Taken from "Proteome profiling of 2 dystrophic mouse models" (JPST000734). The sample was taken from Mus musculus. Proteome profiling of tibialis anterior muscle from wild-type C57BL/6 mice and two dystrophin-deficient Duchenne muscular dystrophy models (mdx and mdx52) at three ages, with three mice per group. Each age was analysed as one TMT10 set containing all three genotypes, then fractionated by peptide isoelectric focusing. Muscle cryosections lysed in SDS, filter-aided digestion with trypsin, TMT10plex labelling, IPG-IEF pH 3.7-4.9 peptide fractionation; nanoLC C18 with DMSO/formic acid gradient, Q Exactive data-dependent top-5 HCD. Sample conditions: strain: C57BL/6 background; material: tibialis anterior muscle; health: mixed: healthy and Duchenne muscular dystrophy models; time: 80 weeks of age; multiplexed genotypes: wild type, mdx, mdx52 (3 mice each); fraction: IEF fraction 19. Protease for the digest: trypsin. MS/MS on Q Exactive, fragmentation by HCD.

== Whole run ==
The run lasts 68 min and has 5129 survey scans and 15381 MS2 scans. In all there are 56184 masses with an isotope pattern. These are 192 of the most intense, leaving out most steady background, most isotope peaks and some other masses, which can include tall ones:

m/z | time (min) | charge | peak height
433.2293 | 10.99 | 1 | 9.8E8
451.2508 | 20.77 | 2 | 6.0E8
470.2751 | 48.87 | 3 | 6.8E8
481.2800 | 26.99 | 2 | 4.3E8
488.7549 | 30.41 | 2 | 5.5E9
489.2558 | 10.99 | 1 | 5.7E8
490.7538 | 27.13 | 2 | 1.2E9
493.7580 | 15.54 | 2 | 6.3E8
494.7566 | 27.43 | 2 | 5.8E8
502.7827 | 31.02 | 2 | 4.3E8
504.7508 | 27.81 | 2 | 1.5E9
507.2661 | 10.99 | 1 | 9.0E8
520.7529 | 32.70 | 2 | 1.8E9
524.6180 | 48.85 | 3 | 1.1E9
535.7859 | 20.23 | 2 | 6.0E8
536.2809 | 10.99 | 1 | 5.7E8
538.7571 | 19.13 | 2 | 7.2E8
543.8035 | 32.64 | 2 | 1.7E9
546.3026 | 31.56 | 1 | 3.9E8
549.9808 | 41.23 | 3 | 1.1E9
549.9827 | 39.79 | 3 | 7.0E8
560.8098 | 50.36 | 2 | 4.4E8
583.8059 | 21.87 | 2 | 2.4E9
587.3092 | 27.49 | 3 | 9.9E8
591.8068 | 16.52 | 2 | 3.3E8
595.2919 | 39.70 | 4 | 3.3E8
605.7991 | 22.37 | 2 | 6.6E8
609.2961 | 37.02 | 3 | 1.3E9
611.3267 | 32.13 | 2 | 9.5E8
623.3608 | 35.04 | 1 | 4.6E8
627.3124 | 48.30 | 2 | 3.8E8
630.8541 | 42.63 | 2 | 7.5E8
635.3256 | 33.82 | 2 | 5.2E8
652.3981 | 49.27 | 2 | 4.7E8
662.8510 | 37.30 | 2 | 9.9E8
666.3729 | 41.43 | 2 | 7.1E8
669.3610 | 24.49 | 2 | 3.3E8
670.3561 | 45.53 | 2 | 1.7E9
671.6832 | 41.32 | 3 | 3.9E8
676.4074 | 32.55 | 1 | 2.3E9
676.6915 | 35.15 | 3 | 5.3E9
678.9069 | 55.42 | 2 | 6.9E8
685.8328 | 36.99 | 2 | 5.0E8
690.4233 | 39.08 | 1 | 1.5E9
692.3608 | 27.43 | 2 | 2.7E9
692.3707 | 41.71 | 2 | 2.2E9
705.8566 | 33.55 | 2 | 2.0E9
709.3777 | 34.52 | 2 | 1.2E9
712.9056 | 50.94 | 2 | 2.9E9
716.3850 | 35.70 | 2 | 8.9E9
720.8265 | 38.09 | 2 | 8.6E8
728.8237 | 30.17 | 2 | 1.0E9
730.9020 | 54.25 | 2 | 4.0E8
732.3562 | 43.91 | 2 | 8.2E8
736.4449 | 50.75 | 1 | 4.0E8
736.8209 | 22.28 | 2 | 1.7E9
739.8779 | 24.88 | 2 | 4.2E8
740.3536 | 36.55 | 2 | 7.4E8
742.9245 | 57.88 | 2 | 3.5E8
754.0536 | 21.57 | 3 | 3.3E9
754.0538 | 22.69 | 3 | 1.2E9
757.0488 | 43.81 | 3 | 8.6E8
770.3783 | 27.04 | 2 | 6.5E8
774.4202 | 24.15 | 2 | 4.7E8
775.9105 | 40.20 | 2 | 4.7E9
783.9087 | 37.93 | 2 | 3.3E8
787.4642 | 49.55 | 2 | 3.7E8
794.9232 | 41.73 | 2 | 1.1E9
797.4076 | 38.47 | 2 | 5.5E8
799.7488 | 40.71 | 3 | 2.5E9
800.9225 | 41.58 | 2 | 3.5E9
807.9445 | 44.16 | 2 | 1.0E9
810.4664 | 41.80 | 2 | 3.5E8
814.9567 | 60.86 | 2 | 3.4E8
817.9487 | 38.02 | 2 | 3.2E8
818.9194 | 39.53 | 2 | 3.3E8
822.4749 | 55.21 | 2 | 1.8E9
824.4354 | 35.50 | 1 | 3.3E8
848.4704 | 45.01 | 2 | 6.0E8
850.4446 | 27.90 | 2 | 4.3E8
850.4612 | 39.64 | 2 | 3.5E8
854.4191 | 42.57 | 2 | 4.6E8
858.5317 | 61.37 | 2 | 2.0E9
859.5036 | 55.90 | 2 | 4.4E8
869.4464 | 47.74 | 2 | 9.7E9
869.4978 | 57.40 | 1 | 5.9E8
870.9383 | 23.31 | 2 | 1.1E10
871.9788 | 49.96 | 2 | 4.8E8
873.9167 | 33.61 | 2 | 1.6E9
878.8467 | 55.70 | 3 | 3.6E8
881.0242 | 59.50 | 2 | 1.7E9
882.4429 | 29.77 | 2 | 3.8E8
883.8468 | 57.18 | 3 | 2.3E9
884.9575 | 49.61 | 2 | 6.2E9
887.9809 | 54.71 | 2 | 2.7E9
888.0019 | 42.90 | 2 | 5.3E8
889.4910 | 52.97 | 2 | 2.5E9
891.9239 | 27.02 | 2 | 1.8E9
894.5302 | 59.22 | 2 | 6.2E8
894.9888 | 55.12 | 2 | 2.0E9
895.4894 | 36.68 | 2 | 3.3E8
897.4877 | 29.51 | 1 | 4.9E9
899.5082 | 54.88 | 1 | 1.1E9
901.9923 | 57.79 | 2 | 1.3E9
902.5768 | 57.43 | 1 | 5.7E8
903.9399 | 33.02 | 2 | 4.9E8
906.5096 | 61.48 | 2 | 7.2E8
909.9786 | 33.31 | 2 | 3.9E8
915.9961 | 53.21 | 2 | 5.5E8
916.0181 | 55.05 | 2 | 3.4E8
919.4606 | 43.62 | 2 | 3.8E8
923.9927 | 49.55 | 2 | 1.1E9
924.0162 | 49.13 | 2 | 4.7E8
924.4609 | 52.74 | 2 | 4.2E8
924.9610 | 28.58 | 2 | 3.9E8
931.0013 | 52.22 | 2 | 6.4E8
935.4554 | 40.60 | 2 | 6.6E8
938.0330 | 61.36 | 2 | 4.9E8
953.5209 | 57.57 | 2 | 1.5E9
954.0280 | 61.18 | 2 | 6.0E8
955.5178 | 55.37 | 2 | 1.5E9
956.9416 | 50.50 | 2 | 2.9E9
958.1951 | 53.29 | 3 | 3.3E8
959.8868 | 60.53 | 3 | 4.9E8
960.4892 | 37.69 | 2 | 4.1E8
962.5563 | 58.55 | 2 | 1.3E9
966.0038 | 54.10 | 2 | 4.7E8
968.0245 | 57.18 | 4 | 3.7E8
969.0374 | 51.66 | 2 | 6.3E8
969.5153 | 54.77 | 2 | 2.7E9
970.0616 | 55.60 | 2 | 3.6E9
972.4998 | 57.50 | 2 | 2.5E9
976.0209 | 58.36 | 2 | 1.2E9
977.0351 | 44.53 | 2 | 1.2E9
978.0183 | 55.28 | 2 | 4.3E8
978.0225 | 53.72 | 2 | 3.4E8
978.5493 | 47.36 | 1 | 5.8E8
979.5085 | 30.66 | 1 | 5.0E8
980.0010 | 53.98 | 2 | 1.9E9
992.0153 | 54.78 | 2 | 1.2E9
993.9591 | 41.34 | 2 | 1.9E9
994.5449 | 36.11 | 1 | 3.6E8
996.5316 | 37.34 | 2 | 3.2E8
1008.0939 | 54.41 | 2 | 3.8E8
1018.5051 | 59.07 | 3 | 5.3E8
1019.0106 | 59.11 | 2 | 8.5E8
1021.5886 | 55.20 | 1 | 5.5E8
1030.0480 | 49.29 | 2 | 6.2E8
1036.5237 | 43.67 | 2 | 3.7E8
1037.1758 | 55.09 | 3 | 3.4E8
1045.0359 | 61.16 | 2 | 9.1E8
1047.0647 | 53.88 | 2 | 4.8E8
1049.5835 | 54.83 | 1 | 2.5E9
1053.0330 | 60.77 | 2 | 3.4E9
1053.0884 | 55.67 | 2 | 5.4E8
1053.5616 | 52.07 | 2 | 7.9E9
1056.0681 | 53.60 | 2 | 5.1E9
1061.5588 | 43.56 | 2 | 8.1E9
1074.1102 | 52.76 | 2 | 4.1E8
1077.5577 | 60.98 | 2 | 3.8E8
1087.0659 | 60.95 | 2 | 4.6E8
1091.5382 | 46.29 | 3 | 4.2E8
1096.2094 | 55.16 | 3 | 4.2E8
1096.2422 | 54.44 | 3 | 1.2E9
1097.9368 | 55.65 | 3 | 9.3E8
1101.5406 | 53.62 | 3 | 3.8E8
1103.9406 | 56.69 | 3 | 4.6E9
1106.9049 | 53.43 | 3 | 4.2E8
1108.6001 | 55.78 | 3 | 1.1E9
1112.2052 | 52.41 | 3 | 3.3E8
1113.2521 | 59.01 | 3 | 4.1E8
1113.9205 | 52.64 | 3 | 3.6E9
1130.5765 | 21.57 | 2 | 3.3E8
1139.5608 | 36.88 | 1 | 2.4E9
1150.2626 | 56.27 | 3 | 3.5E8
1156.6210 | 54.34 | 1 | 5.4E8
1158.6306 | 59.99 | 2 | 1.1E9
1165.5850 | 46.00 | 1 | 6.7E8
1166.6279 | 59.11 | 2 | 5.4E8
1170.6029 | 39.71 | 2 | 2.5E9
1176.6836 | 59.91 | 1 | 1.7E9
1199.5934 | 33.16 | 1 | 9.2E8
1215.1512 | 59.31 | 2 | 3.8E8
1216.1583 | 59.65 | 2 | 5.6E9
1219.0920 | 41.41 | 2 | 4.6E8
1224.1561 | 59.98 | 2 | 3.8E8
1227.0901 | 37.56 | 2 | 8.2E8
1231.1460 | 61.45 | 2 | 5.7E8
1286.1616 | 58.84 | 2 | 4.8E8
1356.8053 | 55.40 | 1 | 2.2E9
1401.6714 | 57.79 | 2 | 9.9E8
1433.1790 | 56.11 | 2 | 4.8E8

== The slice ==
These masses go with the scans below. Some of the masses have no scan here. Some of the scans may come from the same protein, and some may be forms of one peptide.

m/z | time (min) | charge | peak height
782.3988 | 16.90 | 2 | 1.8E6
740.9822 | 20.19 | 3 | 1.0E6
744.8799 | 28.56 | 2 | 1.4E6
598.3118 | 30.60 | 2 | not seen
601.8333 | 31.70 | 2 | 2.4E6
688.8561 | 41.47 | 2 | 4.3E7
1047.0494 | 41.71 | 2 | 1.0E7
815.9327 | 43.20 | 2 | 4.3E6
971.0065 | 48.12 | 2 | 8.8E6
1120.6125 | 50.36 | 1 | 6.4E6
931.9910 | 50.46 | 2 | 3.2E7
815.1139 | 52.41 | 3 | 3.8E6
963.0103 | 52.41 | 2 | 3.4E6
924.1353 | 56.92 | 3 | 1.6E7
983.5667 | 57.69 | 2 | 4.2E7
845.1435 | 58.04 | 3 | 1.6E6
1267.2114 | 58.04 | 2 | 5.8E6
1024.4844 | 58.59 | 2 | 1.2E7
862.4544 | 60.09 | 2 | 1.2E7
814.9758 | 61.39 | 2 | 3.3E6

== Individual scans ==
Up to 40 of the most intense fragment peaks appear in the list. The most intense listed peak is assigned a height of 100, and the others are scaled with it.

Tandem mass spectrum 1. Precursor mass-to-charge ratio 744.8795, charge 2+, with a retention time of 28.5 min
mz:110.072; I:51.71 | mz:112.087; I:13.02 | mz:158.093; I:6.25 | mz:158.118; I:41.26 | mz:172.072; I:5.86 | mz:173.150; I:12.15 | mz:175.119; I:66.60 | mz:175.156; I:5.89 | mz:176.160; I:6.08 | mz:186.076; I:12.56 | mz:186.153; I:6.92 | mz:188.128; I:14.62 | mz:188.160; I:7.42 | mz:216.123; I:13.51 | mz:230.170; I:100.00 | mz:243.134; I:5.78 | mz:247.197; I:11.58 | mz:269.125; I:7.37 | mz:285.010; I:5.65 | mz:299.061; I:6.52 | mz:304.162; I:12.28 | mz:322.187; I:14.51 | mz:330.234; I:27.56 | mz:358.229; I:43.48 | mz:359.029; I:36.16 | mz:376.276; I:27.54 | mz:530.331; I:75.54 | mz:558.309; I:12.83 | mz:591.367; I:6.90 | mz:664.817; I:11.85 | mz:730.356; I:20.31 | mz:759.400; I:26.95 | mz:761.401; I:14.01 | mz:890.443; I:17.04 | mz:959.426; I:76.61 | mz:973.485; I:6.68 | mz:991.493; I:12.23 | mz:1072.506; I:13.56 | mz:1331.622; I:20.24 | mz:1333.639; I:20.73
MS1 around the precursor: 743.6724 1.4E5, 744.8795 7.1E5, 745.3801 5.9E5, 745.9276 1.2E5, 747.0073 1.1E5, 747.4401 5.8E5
Proposed peptides:
1. (tmt)-QE(me)GGDNDLIER (confidence 0.85)
Source protein: Adenylosuccinate lyase (Adsl, P54822)
Fragment assignments: 112.087 is Imm-R-NH3 | 158.093 is y1-NH3 | 175.119 is y1 | 230.170 is cleaved tag | 243.134 is internal-IE | 304.162 is y2 | 330.234 is a1 | 358.229 is b1 | 530.331 is y4 | 558.309 is b3 | 730.356 is b5 | 759.400 is y6 | 959.426 is b7 | 1072.506 is b8

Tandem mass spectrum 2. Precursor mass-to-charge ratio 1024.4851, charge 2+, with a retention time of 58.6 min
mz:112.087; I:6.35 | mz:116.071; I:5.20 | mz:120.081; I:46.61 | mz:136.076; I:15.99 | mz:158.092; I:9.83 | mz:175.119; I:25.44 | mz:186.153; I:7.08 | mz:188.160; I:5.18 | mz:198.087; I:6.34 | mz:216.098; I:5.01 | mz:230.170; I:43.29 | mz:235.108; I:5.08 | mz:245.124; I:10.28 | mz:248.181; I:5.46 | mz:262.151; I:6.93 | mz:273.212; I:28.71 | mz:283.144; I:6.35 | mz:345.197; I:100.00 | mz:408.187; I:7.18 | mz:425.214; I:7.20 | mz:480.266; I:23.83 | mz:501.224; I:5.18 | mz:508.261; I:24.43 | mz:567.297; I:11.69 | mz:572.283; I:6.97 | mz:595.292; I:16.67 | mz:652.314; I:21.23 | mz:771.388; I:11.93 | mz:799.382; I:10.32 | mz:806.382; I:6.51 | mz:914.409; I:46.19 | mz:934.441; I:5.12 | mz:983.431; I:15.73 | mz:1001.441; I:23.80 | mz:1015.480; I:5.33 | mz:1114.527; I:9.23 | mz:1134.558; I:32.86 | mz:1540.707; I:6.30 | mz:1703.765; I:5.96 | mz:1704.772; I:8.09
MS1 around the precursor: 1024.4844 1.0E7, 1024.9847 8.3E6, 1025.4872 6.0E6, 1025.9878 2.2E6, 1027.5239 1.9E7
Proposed peptides:
1. (tmt)-DYSGFDSIQSFFYSR (confidence 0.99)
Source protein: S-adenosylmethionine decarboxylase proenzyme 1 (Amd1, P0DMN7) (or a close relative)
Fragment assignments: 112.087 is Imm-R-NH3 | 120.081 is Imm-F | 136.076 is Imm-Y | 158.092 is y1-NH3 | 175.119 is y1 | 198.087 is internal-QS-H2O | 216.098 is internal-QS | 230.170 is cleaved tag | 235.108 is internal-SF | 245.124 is y2-NH3 | 262.151 is y2 | 345.197 is b1 | 408.187 is y3-NH3 | 425.214 is y3 | 480.266 is a2 | 508.261 is b2 | 567.297 is a3 | 572.283 is y4 | 595.292 is b3 | 652.314 is b4 | 771.388 is a5 | 799.382 is b5 | 806.382 is y6 | 914.409 is b6 | 934.441 is y7 | 983.431 is b7-H2O | 1001.441 is b7 | 1015.480 is parent-H2O 2+ | 1114.527 is b8 | 1134.558 is y9 | 1540.707 is y13 | 1703.765 is y14 | 1704.772 is y14 iso1

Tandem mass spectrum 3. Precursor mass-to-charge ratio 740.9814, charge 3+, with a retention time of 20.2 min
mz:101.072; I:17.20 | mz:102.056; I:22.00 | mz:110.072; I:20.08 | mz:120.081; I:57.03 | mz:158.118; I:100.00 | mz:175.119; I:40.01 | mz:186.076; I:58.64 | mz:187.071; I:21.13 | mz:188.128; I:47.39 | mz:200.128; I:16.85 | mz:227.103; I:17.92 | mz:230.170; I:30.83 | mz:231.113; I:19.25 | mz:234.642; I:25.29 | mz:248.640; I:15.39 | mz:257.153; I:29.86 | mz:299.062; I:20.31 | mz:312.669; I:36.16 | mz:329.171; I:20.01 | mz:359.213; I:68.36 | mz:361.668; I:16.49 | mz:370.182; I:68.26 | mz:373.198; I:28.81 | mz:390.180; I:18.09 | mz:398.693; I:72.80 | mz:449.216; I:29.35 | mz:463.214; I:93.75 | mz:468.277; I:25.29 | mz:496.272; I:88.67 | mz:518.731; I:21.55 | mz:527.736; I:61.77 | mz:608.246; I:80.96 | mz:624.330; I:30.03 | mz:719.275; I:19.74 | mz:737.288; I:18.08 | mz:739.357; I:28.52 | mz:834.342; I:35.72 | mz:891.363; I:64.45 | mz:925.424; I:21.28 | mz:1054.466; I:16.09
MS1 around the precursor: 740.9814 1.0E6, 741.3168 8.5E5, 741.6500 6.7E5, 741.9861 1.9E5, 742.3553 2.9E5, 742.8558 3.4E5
Proposed peptides:
1. (tmt)-EHQDGEEFEGPEGSC(cam)ER (confidence 0.99)
Source protein: Kielin/chordin-like protein (Kcp, Q3U492)
Fragment assignments: 101.072 is Imm-Q | 102.056 is Imm-E | 110.072 is Imm-H | 120.081 is Imm-F | 175.119 is y1 | 187.071 is internal-GE | 227.103 is internal-PE | 230.170 is cleaved tag | 248.640 is b2 2+ | 312.669 is b3 2+ | 359.213 is b1 | 361.668 is b4-NH3 2+ | 370.182 is b4 2+ | 390.180 is b5-NH3 2+ | 398.693 is b5 2+ | 463.214 is b6 2+ | 468.277 is a2 | 496.272 is b2 | 518.731 is b7-H2O 2+ | 527.736 is b7 2+ | 608.246 is y5 | 624.330 is b3 | 719.275 is y6-H2O | 737.288 is y6 | 739.357 is b4 | 834.342 is y7 | 891.363 is y8 | 925.424 is b6 | 1054.466 is b7

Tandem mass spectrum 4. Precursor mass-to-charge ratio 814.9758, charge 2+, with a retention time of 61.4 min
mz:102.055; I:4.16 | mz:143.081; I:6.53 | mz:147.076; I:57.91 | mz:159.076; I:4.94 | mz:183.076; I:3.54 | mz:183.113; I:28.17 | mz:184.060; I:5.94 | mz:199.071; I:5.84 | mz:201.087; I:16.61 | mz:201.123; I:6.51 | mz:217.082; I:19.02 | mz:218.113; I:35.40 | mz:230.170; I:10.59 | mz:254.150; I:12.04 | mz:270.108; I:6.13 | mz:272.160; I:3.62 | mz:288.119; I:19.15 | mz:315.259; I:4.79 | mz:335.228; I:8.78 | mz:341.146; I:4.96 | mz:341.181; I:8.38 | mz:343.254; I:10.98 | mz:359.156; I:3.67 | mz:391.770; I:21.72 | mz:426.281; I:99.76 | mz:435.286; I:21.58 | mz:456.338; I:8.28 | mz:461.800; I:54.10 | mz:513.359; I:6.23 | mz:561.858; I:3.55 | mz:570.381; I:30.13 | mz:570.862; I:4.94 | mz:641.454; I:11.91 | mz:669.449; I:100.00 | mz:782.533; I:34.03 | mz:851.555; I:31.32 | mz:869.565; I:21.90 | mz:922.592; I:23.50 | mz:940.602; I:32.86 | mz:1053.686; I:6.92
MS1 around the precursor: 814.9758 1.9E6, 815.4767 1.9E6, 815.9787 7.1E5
Proposed peptides:
1. (tmt)-ILGGVISAISEAAAQ (confidence 0.99)
Source protein: Calpain small subunit 1 (Capns1, O88456)
Fragment assignments: 102.055 is Imm-E | 143.081 is internal-AA | 147.076 is y1 | 159.076 is internal-SA | 183.113 is internal-IS-H2O | 199.071 is internal-SE-H2O | 201.087 is y2-NH3 | 201.123 is internal-IS | 217.082 is internal-SE | 218.113 is y2 | 230.170 is cleaved tag | 254.150 is internal-ISA-H2O | 270.108 is internal-SEA-H2O | 272.160 is internal-ISA | 288.119 is internal-SEA | 315.259 is a1 | 343.254 is b1 | 359.156 is internal-SEAA | 456.338 is b2 | 513.359 is b3 | 570.381 is b4 | 641.454 is a5 | 669.449 is b5 | 782.533 is b6 | 851.555 is b7-H2O | 869.565 is b7 | 922.592 is b8-H2O | 940.602 is b8 | 1053.686 is b9

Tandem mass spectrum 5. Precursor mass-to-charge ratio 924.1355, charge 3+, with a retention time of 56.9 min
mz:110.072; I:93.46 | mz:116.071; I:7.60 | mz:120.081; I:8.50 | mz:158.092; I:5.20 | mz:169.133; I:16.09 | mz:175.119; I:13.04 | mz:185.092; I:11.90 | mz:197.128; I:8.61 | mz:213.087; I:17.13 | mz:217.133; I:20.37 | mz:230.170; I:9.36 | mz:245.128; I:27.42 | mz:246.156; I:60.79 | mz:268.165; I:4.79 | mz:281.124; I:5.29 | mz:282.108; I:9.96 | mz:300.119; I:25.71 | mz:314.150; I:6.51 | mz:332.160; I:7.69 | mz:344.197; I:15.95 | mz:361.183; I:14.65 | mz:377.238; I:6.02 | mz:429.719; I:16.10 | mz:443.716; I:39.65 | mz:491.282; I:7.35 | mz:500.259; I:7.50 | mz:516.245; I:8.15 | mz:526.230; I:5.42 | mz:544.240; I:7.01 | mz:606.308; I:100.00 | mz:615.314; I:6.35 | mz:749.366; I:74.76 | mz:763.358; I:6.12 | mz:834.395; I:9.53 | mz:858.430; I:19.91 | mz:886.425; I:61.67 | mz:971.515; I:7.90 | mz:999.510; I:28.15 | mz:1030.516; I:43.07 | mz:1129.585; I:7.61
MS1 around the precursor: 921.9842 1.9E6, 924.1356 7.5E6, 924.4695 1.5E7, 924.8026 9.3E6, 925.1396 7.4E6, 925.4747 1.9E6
Proposed peptides:
1. (tmt)-FNDE(me)HIPDSPFVVPVASLSDDAR (confidence 0.90)
Source protein: Filamin-C (Flnc, Q8VHX6)
Fragment assignments: 110.072 is Imm-H | 120.081 is Imm-F | 158.092 is y1-NH3 | 169.133 is internal-VP-CO | 175.119 is y1 | 185.092 is internal-SP | 197.128 is internal-VP | 213.087 is internal-PD | 217.133 is internal-PF-CO | 230.170 is cleaved tag | 245.128 is internal-PF | 246.156 is y2 | 268.165 is internal-PVA | 281.124 is internal-E(me)H | 282.108 is internal-PDS-H2O | 300.119 is internal-PDS | 314.150 is internal-SPF-H2O | 332.160 is internal-SPF | 344.197 is internal-PFV | 361.183 is y3 | 377.238 is b1 | 443.716 is b5 2+ | 491.282 is b2 | 500.259 is b6 2+ | 544.240 is internal-PDSPF | 606.308 is b3 | 749.366 is b4 | 763.358 is y7 | 834.395 is y8 | 858.430 is a5 | 886.425 is b5 | 971.515 is a6 | 999.510 is b6 | 1030.516 is y10 | 1129.585 is y11

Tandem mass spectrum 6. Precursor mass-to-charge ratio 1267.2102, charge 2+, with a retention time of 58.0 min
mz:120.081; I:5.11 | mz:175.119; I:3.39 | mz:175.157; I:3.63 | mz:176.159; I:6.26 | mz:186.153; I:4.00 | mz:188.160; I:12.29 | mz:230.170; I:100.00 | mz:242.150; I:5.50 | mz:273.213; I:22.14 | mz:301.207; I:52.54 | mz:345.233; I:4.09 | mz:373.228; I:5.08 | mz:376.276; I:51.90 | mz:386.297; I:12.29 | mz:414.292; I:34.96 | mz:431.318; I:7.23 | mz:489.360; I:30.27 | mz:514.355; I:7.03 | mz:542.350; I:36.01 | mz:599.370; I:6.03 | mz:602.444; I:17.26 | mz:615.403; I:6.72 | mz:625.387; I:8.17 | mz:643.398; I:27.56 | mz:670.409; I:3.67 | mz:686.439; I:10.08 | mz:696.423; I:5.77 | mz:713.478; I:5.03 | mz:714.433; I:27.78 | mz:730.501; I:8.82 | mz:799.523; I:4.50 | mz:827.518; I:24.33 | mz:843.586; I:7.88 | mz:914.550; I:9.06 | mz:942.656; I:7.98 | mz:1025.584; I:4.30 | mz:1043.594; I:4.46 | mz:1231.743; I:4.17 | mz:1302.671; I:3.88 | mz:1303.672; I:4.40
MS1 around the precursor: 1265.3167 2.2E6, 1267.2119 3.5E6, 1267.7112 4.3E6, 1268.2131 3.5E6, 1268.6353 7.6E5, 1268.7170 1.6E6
Proposed peptides:
1. (tmt)-ALQTALSESGDSSDVLQILK(tmt) (confidence 0.99)
Source protein: Tumor necrosis factor receptor type 1-associated DEATH domain protein (Tradd, Q3U0V2)
Fragment assignments: 230.170 is cleaved tag | 242.150 is internal-LQ | 273.213 is a1 | 301.207 is b1 | 376.276 is y1 | 386.297 is a2 | 414.292 is b2 | 489.360 is y2 | 514.355 is a3 | 542.350 is b3 | 602.444 is y3 | 615.403 is a4 | 625.387 is b4-H2O | 643.398 is b4 | 686.439 is a5 | 696.423 is b5-H2O | 713.478 is y4-NH3 | 714.433 is b5 | 730.501 is y4 | 799.523 is a6 | 827.518 is b6 | 843.586 is y5 | 914.550 is b7 | 942.656 is y6 | 1025.584 is b8-H2O | 1043.594 is b8 | 1231.743 is y9 | 1302.671 is b11 | 1303.672 is b11 iso1

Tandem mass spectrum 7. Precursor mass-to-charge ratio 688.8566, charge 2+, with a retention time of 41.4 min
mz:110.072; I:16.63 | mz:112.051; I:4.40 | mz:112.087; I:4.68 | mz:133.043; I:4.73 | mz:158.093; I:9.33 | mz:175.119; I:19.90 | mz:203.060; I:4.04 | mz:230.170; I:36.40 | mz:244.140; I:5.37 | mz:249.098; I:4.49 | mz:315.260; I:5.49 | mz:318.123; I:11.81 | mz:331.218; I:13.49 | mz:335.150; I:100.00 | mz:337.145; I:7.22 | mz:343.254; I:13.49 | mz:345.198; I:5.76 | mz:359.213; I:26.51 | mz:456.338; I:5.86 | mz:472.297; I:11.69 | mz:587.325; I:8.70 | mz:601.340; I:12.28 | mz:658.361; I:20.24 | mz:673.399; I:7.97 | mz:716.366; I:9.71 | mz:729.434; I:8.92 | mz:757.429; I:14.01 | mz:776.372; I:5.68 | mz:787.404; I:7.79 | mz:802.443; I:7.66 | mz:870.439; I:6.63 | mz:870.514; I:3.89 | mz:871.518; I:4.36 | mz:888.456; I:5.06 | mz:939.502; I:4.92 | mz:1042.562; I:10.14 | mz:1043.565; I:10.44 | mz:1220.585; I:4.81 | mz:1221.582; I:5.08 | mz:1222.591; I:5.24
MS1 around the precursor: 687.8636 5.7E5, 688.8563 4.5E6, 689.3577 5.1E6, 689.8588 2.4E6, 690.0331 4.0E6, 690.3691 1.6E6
Proposed peptides:
1. (tmt)-ELEGVLGDC(cam)R (confidence 0.99)
Source protein: Arsenite methyltransferase (As3mt, Q91WU5)
Fragment assignments: 112.087 is Imm-R-NH3 | 133.043 is Imm-C(cam) | 158.093 is y1-NH3 | 175.119 is y1 | 230.170 is cleaved tag | 318.123 is y2-NH3 | 331.218 is a1 | 335.150 is y2 | 359.213 is b1 | 472.297 is b2 | 601.340 is b3 | 658.361 is b4 | 729.434 is a5 | 757.429 is b5 | 776.372 is y7 | 870.514 is b6 | 1042.562 is b8 | 1043.565 is b8 iso1

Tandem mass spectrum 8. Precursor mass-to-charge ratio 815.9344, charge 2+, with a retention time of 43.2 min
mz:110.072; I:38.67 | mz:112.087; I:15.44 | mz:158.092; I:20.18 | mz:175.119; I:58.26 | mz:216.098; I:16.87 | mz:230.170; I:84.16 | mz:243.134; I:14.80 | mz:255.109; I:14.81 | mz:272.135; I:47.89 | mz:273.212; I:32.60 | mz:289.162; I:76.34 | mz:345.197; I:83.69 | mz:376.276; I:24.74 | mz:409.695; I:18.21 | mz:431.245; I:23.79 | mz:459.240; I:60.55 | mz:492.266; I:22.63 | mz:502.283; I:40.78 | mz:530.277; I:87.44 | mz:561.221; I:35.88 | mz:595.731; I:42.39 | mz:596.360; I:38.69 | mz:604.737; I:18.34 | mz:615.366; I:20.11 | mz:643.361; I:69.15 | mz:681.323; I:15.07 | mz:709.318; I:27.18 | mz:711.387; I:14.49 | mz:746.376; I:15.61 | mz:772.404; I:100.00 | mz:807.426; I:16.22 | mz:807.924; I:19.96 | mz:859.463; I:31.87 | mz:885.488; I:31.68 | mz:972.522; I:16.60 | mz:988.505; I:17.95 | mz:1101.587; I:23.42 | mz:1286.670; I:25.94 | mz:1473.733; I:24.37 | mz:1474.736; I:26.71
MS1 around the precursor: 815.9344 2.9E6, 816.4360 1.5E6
Proposed peptides:
1. (tmt)-DNALELSQLENR (confidence 0.99)
Source protein: Angiopoietin-related protein 2 (Angptl2, Q9R045)
Fragment assignments: 112.087 is Imm-R-NH3 | 158.092 is y1-NH3 | 175.119 is y1 | 216.098 is internal-SQ | 230.170 is cleaved tag | 243.134 is internal-LE | 272.135 is y2-NH3 | 289.162 is y2 | 345.197 is b1 | 431.245 is a2 | 459.240 is b2 | 502.283 is a3 | 530.277 is b3 | 615.366 is a4 | 643.361 is b4 | 746.376 is y6 | 772.404 is b5 | 807.426 is parent-NH3 2+ | 807.924 is parent-NH3 2+ iso1 | 859.463 is y7 | 885.488 is b6 | 972.522 is b7 | 988.505 is y8 | 1101.587 is y9 | 1286.670 is y11

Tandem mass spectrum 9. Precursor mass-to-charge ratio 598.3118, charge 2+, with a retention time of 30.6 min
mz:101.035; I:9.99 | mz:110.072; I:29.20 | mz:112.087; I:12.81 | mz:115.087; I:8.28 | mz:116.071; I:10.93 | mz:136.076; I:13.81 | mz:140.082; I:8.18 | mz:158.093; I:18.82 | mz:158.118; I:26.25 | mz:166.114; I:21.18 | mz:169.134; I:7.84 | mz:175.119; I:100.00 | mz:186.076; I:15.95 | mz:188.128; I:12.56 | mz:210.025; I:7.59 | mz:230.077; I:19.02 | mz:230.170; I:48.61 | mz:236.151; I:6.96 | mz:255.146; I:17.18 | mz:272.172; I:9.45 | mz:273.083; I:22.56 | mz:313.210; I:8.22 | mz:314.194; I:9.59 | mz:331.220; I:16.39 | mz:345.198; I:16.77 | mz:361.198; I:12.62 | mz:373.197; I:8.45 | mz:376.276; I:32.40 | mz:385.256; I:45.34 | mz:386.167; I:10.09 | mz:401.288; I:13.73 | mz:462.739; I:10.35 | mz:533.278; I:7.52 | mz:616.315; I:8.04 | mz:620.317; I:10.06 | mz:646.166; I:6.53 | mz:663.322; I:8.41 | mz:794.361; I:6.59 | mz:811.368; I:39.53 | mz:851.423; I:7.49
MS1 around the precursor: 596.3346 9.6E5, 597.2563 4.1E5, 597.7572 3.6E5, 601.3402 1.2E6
Proposed peptides:
1. (tmt)-DSTYDLPR (confidence 0.99)
Source protein: GRB2-associated-binding protein 2 (Gab2, Q9Z1S8)
Fragment assignments: 112.087 is Imm-R-NH3 | 136.076 is Imm-Y | 158.093 is y1-NH3 | 175.119 is y1 | 230.170 is cleaved tag | 255.146 is y2-NH3 | 272.172 is y2 | 345.198 is b1 | 385.256 is y3 | 533.278 is b3 | 811.368 is b5 | 851.423 is y7

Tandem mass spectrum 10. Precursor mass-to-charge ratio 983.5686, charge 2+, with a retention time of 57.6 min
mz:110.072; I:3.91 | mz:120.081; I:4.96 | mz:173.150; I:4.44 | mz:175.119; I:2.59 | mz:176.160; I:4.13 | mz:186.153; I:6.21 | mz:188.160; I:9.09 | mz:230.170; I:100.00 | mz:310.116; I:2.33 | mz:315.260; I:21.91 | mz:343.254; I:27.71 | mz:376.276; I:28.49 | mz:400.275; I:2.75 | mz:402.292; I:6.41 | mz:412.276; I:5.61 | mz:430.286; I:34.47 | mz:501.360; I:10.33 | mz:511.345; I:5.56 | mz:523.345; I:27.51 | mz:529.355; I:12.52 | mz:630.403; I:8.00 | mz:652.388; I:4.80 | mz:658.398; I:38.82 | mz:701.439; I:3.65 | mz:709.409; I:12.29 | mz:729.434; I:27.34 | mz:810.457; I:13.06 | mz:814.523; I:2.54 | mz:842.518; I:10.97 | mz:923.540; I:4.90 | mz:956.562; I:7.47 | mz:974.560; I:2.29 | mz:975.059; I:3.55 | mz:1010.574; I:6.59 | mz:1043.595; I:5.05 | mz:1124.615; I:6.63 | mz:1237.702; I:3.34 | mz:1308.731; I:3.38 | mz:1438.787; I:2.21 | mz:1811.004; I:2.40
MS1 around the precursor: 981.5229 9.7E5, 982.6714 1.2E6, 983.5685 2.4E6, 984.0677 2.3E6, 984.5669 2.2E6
Proposed peptides:
1. (tmt)-LSVEALNSLTGEFK(tmt) (confidence 0.99)
Source protein: Creatine kinase M-type (Ckm, P07310)
Fragment assignments: 120.081 is Imm-F | 230.170 is cleaved tag | 315.260 is a1 | 343.254 is b1 | 376.276 is y1 | 402.292 is a2 | 412.276 is b2-H2O | 430.286 is b2 | 501.360 is a3 | 511.345 is b3-H2O | 523.345 is y2 | 529.355 is b3 | 630.403 is a4 | 652.388 is y3 | 658.398 is b4 | 701.439 is a5 | 709.409 is y4 | 729.434 is b5 | 810.457 is y5 | 814.523 is a6 | 842.518 is b6 | 923.540 is y6 | 956.562 is b7 | 974.560 is parent-H2O 2+ | 975.059 is parent-NH3 2+ | 1010.574 is y7 | 1043.595 is b8 | 1124.615 is y8 | 1237.702 is y9 | 1308.731 is y10

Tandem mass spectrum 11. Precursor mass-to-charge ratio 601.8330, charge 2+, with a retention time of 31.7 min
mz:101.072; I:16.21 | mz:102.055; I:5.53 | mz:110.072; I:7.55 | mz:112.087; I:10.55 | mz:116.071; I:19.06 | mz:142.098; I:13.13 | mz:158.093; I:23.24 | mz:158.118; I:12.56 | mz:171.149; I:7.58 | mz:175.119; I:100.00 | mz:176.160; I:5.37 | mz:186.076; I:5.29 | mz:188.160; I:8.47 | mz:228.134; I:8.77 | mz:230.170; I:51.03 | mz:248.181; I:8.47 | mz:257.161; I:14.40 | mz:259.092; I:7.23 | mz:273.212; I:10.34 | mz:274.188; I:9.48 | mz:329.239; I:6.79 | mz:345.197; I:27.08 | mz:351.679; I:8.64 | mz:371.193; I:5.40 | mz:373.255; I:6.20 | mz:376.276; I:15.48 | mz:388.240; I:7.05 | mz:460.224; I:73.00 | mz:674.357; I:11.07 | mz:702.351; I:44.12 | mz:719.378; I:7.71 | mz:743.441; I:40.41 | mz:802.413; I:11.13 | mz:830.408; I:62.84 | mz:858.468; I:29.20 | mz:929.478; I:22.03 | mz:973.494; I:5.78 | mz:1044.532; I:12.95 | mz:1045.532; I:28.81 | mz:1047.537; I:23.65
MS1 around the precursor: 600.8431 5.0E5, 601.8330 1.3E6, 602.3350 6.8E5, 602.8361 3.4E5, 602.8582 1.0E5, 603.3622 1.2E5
Proposed peptides:
1. (tmt)-DDE(me)VQVVR (confidence 0.90)
Source protein: Large ribosomal subunit protein uL24 (Rpl26, P61255)
Fragment assignments: 101.072 is Imm-Q | 112.087 is Imm-R-NH3 | 158.093 is y1-NH3 | 175.119 is y1 | 228.134 is internal-VQ | 230.170 is cleaved tag | 257.161 is y2-NH3 | 259.092 is internal-DE(me) | 274.188 is y2 | 345.197 is b1 | 371.193 is internal-E(me)VQ | 373.255 is y3 | 460.224 is b2 | 674.357 is a4 | 702.351 is b4 | 743.441 is y6 | 802.413 is a5 | 830.408 is b5 | 858.468 is y7 | 929.478 is b6

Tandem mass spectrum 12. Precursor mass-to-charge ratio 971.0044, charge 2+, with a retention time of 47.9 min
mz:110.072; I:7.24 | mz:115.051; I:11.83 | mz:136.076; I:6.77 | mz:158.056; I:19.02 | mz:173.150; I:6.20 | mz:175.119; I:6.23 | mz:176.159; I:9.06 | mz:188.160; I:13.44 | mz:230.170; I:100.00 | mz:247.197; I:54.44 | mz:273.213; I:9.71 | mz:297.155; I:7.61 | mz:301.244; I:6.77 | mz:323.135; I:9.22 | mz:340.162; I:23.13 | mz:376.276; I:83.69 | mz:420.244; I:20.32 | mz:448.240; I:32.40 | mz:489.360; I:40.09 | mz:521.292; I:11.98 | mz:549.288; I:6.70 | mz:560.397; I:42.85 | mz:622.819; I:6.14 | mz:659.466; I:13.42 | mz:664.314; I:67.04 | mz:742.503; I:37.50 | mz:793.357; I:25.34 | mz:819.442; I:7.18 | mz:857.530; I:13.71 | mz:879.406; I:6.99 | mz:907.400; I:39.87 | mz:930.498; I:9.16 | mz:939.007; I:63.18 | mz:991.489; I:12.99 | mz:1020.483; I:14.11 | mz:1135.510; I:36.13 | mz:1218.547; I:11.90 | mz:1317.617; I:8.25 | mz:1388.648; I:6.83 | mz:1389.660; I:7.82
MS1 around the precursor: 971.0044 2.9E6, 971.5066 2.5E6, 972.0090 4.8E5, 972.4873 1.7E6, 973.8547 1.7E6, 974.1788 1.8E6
Proposed peptides:
1. (tmt)-W(diox)TDENIDM(ox)VALK(tmt) (confidence 0.90)
Source protein: Cytoplasmic dynein 1 heavy chain 1 (Dync1h1, Q9JHU4)
Fragment assignments: 230.170 is cleaved tag | 376.276 is y1 | 420.244 is a1 | 448.240 is b1 | 489.360 is y2 | 521.292 is a2 | 549.288 is b2 | 560.397 is y3 | 659.466 is y4 | 664.314 is b3 | 742.503 is y5-CH4SO | 793.357 is b4 | 857.530 is y6-CH4SO | 879.406 is a5 | 907.400 is b5 | 939.007 is parent-CH4SO 2+ | 1020.483 is b6 | 1135.510 is b7 | 1218.547 is b8-CH4SO | 1317.617 is b9-CH4SO | 1388.648 is b10-CH4SO | 1389.660 is b10-CH4SO iso1

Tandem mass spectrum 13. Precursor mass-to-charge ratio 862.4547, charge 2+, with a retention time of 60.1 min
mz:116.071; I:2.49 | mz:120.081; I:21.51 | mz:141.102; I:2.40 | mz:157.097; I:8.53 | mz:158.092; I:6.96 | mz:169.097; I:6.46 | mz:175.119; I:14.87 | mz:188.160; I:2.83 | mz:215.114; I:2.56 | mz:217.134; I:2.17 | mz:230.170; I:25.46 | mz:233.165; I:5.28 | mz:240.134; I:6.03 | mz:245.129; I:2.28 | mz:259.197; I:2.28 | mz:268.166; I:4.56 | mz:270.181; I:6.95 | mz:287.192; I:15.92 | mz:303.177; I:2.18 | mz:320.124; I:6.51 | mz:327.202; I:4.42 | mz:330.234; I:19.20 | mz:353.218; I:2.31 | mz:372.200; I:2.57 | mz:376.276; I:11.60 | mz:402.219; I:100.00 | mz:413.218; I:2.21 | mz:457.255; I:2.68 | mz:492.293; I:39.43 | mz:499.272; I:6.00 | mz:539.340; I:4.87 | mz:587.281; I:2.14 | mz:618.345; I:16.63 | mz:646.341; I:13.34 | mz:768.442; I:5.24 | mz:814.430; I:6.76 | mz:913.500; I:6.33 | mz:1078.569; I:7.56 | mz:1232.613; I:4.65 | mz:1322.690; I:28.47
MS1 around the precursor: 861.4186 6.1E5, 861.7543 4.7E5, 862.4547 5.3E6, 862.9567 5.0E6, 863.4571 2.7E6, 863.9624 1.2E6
Proposed peptides:
1. (tmt)-GDPFPAVFGDFLGR (confidence 0.99)
Source protein: Filamin-C (Flnc, Q8VHX6)
Fragment assignments: 120.081 is Imm-F | 141.102 is internal-PA-CO | 158.092 is y1-NH3 | 169.097 is internal-PA | 175.119 is y1 | 215.114 is y2-NH3 | 217.134 is internal-PF-CO | 230.170 is cleaved tag | 245.129 is internal-PF | 259.197 is a1 | 268.166 is internal-PAV | 287.192 is b1 | 320.124 is internal-FGD | 402.219 is b2 | 413.218 is internal-PFPA | 492.293 is y4 | 499.272 is b3 | 587.281 is internal-PAVFGD | 618.345 is a4 | 646.341 is b4 | 814.430 is b6 | 913.500 is b7 | 1078.569 is y10 | 1232.613 is b10 | 1322.690 is y12

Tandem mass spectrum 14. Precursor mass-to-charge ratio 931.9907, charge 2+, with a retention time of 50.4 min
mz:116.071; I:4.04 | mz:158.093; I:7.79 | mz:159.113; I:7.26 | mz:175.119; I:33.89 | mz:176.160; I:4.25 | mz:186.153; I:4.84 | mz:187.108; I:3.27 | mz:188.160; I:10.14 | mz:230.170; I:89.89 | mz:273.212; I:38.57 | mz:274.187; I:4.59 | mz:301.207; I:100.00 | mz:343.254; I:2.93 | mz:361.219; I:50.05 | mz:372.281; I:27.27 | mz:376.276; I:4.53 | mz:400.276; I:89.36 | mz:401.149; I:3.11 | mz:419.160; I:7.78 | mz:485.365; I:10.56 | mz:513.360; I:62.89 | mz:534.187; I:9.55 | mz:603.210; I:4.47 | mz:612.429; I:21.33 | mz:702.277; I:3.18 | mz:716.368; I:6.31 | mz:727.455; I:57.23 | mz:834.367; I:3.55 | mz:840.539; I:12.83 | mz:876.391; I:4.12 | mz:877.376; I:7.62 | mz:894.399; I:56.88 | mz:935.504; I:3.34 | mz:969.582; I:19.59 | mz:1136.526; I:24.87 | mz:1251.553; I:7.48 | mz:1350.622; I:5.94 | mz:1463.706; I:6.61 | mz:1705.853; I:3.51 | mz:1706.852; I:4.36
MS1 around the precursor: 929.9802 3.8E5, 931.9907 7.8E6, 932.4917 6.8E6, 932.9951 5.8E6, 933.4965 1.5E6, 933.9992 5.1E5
Proposed peptides:
1. (tmt)-AVLVDLEPGTM(diox)DSVR (confidence 0.85)
Source protein: Tubulin beta-4B chain (Tubb4b, P68372) (or a close relative)
Fragment assignments: 158.093 is y1-NH3 | 159.113 is internal-SV-CO | 175.119 is y1 | 187.108 is internal-SV | 230.170 is cleaved tag | 273.212 is a1 | 274.187 is y2 | 301.207 is b1 | 361.219 is y3 | 372.281 is a2 | 400.276 is b2 | 419.160 is internal-PGTM(diox) | 485.365 is a3 | 513.360 is b3 | 534.187 is internal-PGTM(diox)D | 612.429 is b4 | 727.455 is b5 | 840.539 is b6 | 876.391 is y8-H2O | 877.376 is y8-NH3 | 894.399 is y8 | 969.582 is b7 | 1136.526 is y10 | 1251.553 is y11 | 1350.622 is y12 | 1463.706 is y13

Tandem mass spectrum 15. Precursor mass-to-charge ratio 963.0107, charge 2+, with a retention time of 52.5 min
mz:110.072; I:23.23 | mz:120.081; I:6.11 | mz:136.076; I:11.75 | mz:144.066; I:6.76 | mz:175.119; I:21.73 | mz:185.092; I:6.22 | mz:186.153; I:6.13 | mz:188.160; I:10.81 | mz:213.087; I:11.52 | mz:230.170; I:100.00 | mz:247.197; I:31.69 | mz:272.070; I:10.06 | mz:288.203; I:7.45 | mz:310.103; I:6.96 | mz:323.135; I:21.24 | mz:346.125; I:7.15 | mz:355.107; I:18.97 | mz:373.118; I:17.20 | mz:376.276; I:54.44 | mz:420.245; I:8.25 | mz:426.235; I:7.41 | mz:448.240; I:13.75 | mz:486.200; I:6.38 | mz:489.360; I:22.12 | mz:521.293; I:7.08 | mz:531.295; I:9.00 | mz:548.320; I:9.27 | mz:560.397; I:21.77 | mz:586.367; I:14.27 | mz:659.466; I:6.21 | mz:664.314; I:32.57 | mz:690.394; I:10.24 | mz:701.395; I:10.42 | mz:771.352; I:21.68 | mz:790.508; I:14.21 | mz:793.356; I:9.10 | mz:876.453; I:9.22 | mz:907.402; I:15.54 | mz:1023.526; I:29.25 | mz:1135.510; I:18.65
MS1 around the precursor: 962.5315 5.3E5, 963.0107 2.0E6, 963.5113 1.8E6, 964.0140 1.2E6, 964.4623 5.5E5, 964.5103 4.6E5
Relative to scan 12, this peptide measures about 15.99 Da lighter. Shared peaks include scan 12's b3, b4, b5, b7, y1, y2, y3 and y4.
Proposed peptides:
1. (tmt)-W(diox)TDENIDMVALK(tmt) (confidence 0.90)
Source protein: Cytoplasmic dynein 1 heavy chain 1 (Dync1h1, Q9JHU4)
Fragment assignments: 230.170 is cleaved tag | 346.125 is internal-TDE | 376.276 is y1 | 420.245 is a1 | 448.240 is b1 | 489.360 is y2 | 521.293 is a2 | 560.397 is y3 | 659.466 is y4 | 664.314 is b3 | 790.508 is y5 | 793.356 is b4 | 907.402 is b5 | 1135.510 is b7

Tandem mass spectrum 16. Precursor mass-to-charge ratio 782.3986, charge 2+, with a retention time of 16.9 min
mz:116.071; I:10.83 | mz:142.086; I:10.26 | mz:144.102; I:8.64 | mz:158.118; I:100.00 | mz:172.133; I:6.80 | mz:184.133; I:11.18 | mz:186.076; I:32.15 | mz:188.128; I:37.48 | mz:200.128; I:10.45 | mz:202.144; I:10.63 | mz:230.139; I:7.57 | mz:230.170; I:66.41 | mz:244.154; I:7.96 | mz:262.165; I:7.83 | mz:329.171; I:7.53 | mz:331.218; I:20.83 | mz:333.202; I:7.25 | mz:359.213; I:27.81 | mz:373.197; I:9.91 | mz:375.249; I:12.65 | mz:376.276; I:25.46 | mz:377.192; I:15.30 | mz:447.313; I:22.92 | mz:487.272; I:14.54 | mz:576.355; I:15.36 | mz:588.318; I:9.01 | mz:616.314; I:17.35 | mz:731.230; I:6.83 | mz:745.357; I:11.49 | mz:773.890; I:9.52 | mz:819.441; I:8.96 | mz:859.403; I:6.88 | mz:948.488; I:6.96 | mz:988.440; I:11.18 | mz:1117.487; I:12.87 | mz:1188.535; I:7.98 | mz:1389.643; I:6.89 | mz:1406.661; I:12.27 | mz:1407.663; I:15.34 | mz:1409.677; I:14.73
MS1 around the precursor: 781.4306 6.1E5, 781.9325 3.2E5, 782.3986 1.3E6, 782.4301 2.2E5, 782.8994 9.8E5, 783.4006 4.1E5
Proposed peptides:
1. (tmt)-EQEENEEAK(tmt) (confidence 0.99)
Source protein: Gamma-synuclein (Sncg, Q9Z0F7)
Fragment assignments: 230.170 is cleaved tag | 331.218 is a1 | 359.213 is b1 | 376.276 is y1 | 447.313 is y2 | 487.272 is b2 | 576.355 is y3 | 588.318 is a3 | 616.314 is b3 | 745.357 is b4 | 773.890 is parent-NH3 2+ | 819.441 is y5 | 859.403 is b5 | 948.488 is y6 | 988.440 is b6 | 1117.487 is b7

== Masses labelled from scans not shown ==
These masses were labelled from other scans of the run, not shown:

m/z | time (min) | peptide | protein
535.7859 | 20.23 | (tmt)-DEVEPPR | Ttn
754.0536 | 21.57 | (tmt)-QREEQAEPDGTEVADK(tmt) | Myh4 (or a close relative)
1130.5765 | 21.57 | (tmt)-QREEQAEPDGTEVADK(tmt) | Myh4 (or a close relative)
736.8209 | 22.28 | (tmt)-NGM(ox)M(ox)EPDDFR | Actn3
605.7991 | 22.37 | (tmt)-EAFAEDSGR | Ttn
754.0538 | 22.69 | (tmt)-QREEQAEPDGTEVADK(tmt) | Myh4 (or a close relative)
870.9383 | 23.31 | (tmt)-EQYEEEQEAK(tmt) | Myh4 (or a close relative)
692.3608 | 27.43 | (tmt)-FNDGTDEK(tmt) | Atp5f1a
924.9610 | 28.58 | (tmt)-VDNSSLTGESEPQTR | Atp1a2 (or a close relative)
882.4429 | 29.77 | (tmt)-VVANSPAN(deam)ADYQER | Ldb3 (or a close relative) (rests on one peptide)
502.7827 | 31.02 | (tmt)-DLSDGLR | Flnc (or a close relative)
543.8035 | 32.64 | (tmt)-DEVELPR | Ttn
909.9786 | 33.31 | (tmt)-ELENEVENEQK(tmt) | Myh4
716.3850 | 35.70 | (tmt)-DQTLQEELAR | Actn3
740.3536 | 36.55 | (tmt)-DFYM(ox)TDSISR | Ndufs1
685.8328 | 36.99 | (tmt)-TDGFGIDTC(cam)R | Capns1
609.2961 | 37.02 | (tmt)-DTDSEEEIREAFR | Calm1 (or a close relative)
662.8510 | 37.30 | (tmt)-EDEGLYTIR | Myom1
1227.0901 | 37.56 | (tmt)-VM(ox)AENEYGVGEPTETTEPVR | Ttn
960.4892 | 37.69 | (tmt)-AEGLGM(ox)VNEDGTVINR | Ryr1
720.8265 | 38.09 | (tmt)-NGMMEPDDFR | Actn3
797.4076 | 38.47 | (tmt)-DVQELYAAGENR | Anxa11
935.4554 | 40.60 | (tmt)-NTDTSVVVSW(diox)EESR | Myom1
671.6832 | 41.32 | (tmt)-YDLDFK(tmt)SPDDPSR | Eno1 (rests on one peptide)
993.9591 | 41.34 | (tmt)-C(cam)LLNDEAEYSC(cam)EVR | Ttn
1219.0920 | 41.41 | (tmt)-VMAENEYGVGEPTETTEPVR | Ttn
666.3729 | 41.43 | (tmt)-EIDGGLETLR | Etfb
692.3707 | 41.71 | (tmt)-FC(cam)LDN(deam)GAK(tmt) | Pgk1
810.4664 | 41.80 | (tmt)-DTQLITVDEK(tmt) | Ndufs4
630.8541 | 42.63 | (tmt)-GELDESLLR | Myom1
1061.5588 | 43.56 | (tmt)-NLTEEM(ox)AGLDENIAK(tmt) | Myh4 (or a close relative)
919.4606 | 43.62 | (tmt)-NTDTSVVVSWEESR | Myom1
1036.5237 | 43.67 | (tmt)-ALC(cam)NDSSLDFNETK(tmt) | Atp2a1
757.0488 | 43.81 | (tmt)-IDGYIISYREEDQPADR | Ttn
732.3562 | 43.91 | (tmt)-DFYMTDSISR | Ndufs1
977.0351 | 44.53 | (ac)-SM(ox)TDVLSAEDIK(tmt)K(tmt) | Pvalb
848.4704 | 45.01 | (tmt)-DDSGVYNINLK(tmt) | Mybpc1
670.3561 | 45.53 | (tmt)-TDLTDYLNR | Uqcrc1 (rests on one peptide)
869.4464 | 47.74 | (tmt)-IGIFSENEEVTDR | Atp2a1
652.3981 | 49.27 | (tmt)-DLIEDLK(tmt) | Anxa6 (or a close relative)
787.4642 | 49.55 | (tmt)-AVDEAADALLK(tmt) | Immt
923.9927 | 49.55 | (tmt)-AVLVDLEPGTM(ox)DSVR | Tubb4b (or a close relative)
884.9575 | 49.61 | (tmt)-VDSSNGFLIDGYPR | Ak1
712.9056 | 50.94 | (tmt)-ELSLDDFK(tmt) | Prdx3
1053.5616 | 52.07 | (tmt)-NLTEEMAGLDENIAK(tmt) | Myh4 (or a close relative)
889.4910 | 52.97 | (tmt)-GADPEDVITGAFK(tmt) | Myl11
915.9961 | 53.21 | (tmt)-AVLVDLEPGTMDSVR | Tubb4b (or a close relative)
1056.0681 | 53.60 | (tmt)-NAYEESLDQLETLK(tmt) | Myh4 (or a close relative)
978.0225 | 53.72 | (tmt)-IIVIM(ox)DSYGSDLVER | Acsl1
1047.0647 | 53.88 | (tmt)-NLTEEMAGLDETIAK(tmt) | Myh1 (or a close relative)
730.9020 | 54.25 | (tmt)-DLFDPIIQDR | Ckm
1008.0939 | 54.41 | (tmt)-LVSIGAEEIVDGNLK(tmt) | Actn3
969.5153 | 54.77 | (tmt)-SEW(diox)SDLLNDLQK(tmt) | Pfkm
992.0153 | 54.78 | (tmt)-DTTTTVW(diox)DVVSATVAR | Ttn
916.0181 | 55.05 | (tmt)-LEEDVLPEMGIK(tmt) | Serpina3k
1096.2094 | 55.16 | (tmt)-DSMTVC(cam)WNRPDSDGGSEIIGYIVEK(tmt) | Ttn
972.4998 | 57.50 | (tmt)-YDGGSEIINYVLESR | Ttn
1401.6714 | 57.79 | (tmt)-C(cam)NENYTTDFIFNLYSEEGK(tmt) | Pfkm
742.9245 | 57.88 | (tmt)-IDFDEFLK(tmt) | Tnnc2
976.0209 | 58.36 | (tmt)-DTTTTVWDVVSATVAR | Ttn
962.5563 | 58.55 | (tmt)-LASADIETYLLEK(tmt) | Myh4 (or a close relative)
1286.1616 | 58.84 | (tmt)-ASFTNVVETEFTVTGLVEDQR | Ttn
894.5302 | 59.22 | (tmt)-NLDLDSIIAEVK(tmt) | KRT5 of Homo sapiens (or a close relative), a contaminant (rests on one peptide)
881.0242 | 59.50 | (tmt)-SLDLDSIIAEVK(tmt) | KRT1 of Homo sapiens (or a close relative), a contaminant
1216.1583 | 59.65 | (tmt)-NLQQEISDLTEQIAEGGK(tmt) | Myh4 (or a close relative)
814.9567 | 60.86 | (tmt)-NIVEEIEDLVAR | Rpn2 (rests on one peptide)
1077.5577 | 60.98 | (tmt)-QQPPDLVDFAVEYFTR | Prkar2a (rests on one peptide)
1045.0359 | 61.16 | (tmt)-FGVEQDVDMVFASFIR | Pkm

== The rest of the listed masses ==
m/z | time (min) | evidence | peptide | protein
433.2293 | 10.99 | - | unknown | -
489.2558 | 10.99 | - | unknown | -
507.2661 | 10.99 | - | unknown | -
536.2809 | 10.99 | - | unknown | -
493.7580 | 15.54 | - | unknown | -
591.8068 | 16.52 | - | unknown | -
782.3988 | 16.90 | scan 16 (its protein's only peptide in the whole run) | (tmt)-EQEENEEAK(tmt) | Sncg (rests on one peptide)
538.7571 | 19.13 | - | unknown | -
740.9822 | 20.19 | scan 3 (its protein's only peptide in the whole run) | (tmt)-EHQDGEEFEGPEGSC(cam)ER | Kcp (rests on one peptide)
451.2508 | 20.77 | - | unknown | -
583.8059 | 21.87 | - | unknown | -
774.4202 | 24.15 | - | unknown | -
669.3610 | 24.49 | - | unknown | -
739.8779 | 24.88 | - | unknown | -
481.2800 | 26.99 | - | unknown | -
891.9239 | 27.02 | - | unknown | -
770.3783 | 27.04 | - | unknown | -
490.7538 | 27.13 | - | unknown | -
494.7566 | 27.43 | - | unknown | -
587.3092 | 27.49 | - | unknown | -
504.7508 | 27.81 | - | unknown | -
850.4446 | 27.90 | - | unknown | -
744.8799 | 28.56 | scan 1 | (tmt)-QE(me)GGDNDLIER | Adsl
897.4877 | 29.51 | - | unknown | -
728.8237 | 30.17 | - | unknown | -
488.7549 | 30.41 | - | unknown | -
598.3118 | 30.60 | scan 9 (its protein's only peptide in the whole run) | (tmt)-DSTYDLPR | Gab2 (rests on one peptide)
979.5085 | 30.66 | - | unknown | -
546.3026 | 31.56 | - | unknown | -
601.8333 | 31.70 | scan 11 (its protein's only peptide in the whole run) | (tmt)-DDE(me)VQVVR | Rpl26 (rests on one peptide)
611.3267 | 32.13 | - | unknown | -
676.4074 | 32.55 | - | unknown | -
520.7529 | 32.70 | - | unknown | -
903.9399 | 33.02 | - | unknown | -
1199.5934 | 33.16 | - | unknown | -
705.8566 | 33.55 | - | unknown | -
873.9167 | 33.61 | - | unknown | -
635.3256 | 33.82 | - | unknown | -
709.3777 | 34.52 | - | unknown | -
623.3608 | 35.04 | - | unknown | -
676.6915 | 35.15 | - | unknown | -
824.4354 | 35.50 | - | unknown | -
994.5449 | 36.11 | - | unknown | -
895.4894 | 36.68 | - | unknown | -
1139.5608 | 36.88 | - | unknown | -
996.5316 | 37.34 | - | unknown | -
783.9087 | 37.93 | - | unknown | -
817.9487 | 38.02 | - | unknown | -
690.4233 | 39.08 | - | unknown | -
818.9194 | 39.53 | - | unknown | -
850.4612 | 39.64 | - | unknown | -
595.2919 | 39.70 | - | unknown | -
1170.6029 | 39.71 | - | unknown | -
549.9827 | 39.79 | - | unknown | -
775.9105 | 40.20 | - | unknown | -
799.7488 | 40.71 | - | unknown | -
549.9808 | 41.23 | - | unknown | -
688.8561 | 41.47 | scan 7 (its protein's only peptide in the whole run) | (tmt)-ELEGVLGDC(cam)R | As3mt (rests on one peptide)
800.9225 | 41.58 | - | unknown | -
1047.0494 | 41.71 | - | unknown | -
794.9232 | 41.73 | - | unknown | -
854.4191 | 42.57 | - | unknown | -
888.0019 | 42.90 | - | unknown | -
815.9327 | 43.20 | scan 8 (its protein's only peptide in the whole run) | (tmt)-DNALELSQLENR | Angptl2 (rests on one peptide)
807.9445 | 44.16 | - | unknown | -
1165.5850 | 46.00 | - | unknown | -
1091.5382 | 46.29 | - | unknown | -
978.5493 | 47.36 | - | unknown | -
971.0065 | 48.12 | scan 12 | (tmt)-W(diox)TDENIDM(ox)VALK(tmt) | Dync1h1
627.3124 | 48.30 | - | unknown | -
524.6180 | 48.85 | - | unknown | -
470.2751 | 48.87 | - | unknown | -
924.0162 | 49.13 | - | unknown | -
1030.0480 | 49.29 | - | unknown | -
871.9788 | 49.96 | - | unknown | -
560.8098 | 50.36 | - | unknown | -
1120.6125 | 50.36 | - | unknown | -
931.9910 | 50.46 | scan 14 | (tmt)-AVLVDLEPGTM(diox)DSVR | Tubb4b (or a close relative)
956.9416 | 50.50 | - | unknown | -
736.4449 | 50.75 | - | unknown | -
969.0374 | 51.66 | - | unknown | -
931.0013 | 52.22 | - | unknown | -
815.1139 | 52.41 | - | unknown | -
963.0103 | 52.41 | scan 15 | (tmt)-W(diox)TDENIDMVALK(tmt) | Dync1h1
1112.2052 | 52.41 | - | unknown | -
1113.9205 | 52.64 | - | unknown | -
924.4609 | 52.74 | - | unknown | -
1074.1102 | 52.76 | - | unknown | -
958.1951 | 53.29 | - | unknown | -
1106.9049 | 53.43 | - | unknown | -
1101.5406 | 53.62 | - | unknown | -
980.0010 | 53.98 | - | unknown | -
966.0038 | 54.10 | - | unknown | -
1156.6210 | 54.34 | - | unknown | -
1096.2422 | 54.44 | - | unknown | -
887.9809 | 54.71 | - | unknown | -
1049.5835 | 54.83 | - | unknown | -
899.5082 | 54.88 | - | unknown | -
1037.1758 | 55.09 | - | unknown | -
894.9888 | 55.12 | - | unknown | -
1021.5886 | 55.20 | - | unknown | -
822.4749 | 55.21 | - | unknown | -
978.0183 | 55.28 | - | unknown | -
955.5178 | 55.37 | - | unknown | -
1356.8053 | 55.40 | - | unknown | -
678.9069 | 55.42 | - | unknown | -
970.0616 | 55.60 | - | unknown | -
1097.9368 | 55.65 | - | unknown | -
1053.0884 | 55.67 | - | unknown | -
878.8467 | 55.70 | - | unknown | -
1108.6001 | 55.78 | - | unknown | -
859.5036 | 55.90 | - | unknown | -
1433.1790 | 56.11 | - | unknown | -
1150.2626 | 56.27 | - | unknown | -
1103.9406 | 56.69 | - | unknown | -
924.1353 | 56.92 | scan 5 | (tmt)-FNDE(me)HIPDSPFVVPVASLSDDAR | Flnc
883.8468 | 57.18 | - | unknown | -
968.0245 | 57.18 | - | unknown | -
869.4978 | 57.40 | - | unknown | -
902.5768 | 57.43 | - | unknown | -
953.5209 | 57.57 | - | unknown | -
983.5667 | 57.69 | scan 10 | (tmt)-LSVEALNSLTGEFK(tmt) | Ckm
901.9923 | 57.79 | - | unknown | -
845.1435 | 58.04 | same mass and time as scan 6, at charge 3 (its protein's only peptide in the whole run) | (tmt)-ALQTALSESGDSSDVLQILK(tmt) | Tradd (rests on one peptide)
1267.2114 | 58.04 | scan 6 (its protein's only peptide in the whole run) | (tmt)-ALQTALSESGDSSDVLQILK(tmt) | Tradd (rests on one peptide)
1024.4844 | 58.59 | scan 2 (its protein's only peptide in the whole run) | (tmt)-DYSGFDSIQSFFYSR | Amd1 (or a close relative) (rests on one peptide)
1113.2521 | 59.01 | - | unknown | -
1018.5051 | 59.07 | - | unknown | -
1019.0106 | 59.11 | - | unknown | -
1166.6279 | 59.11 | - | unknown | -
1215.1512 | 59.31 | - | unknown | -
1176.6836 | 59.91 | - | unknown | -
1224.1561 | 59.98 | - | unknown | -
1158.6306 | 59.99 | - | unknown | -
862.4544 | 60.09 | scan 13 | (tmt)-GDPFPAVFGDFLGR | Flnc
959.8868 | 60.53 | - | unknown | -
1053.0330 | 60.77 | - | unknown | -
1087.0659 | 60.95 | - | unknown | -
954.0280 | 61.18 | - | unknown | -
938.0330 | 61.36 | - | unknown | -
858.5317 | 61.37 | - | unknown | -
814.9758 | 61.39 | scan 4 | (tmt)-ILGGVISAISEAAAQ | Capns1
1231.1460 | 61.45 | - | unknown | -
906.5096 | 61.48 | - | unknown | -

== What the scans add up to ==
- Scans 5 and 13: 2 peptides of Filamin-C (Flnc, Q8VHX6). These scans cover residues 2216-2229 and 2388-2410 of its 2726 residues.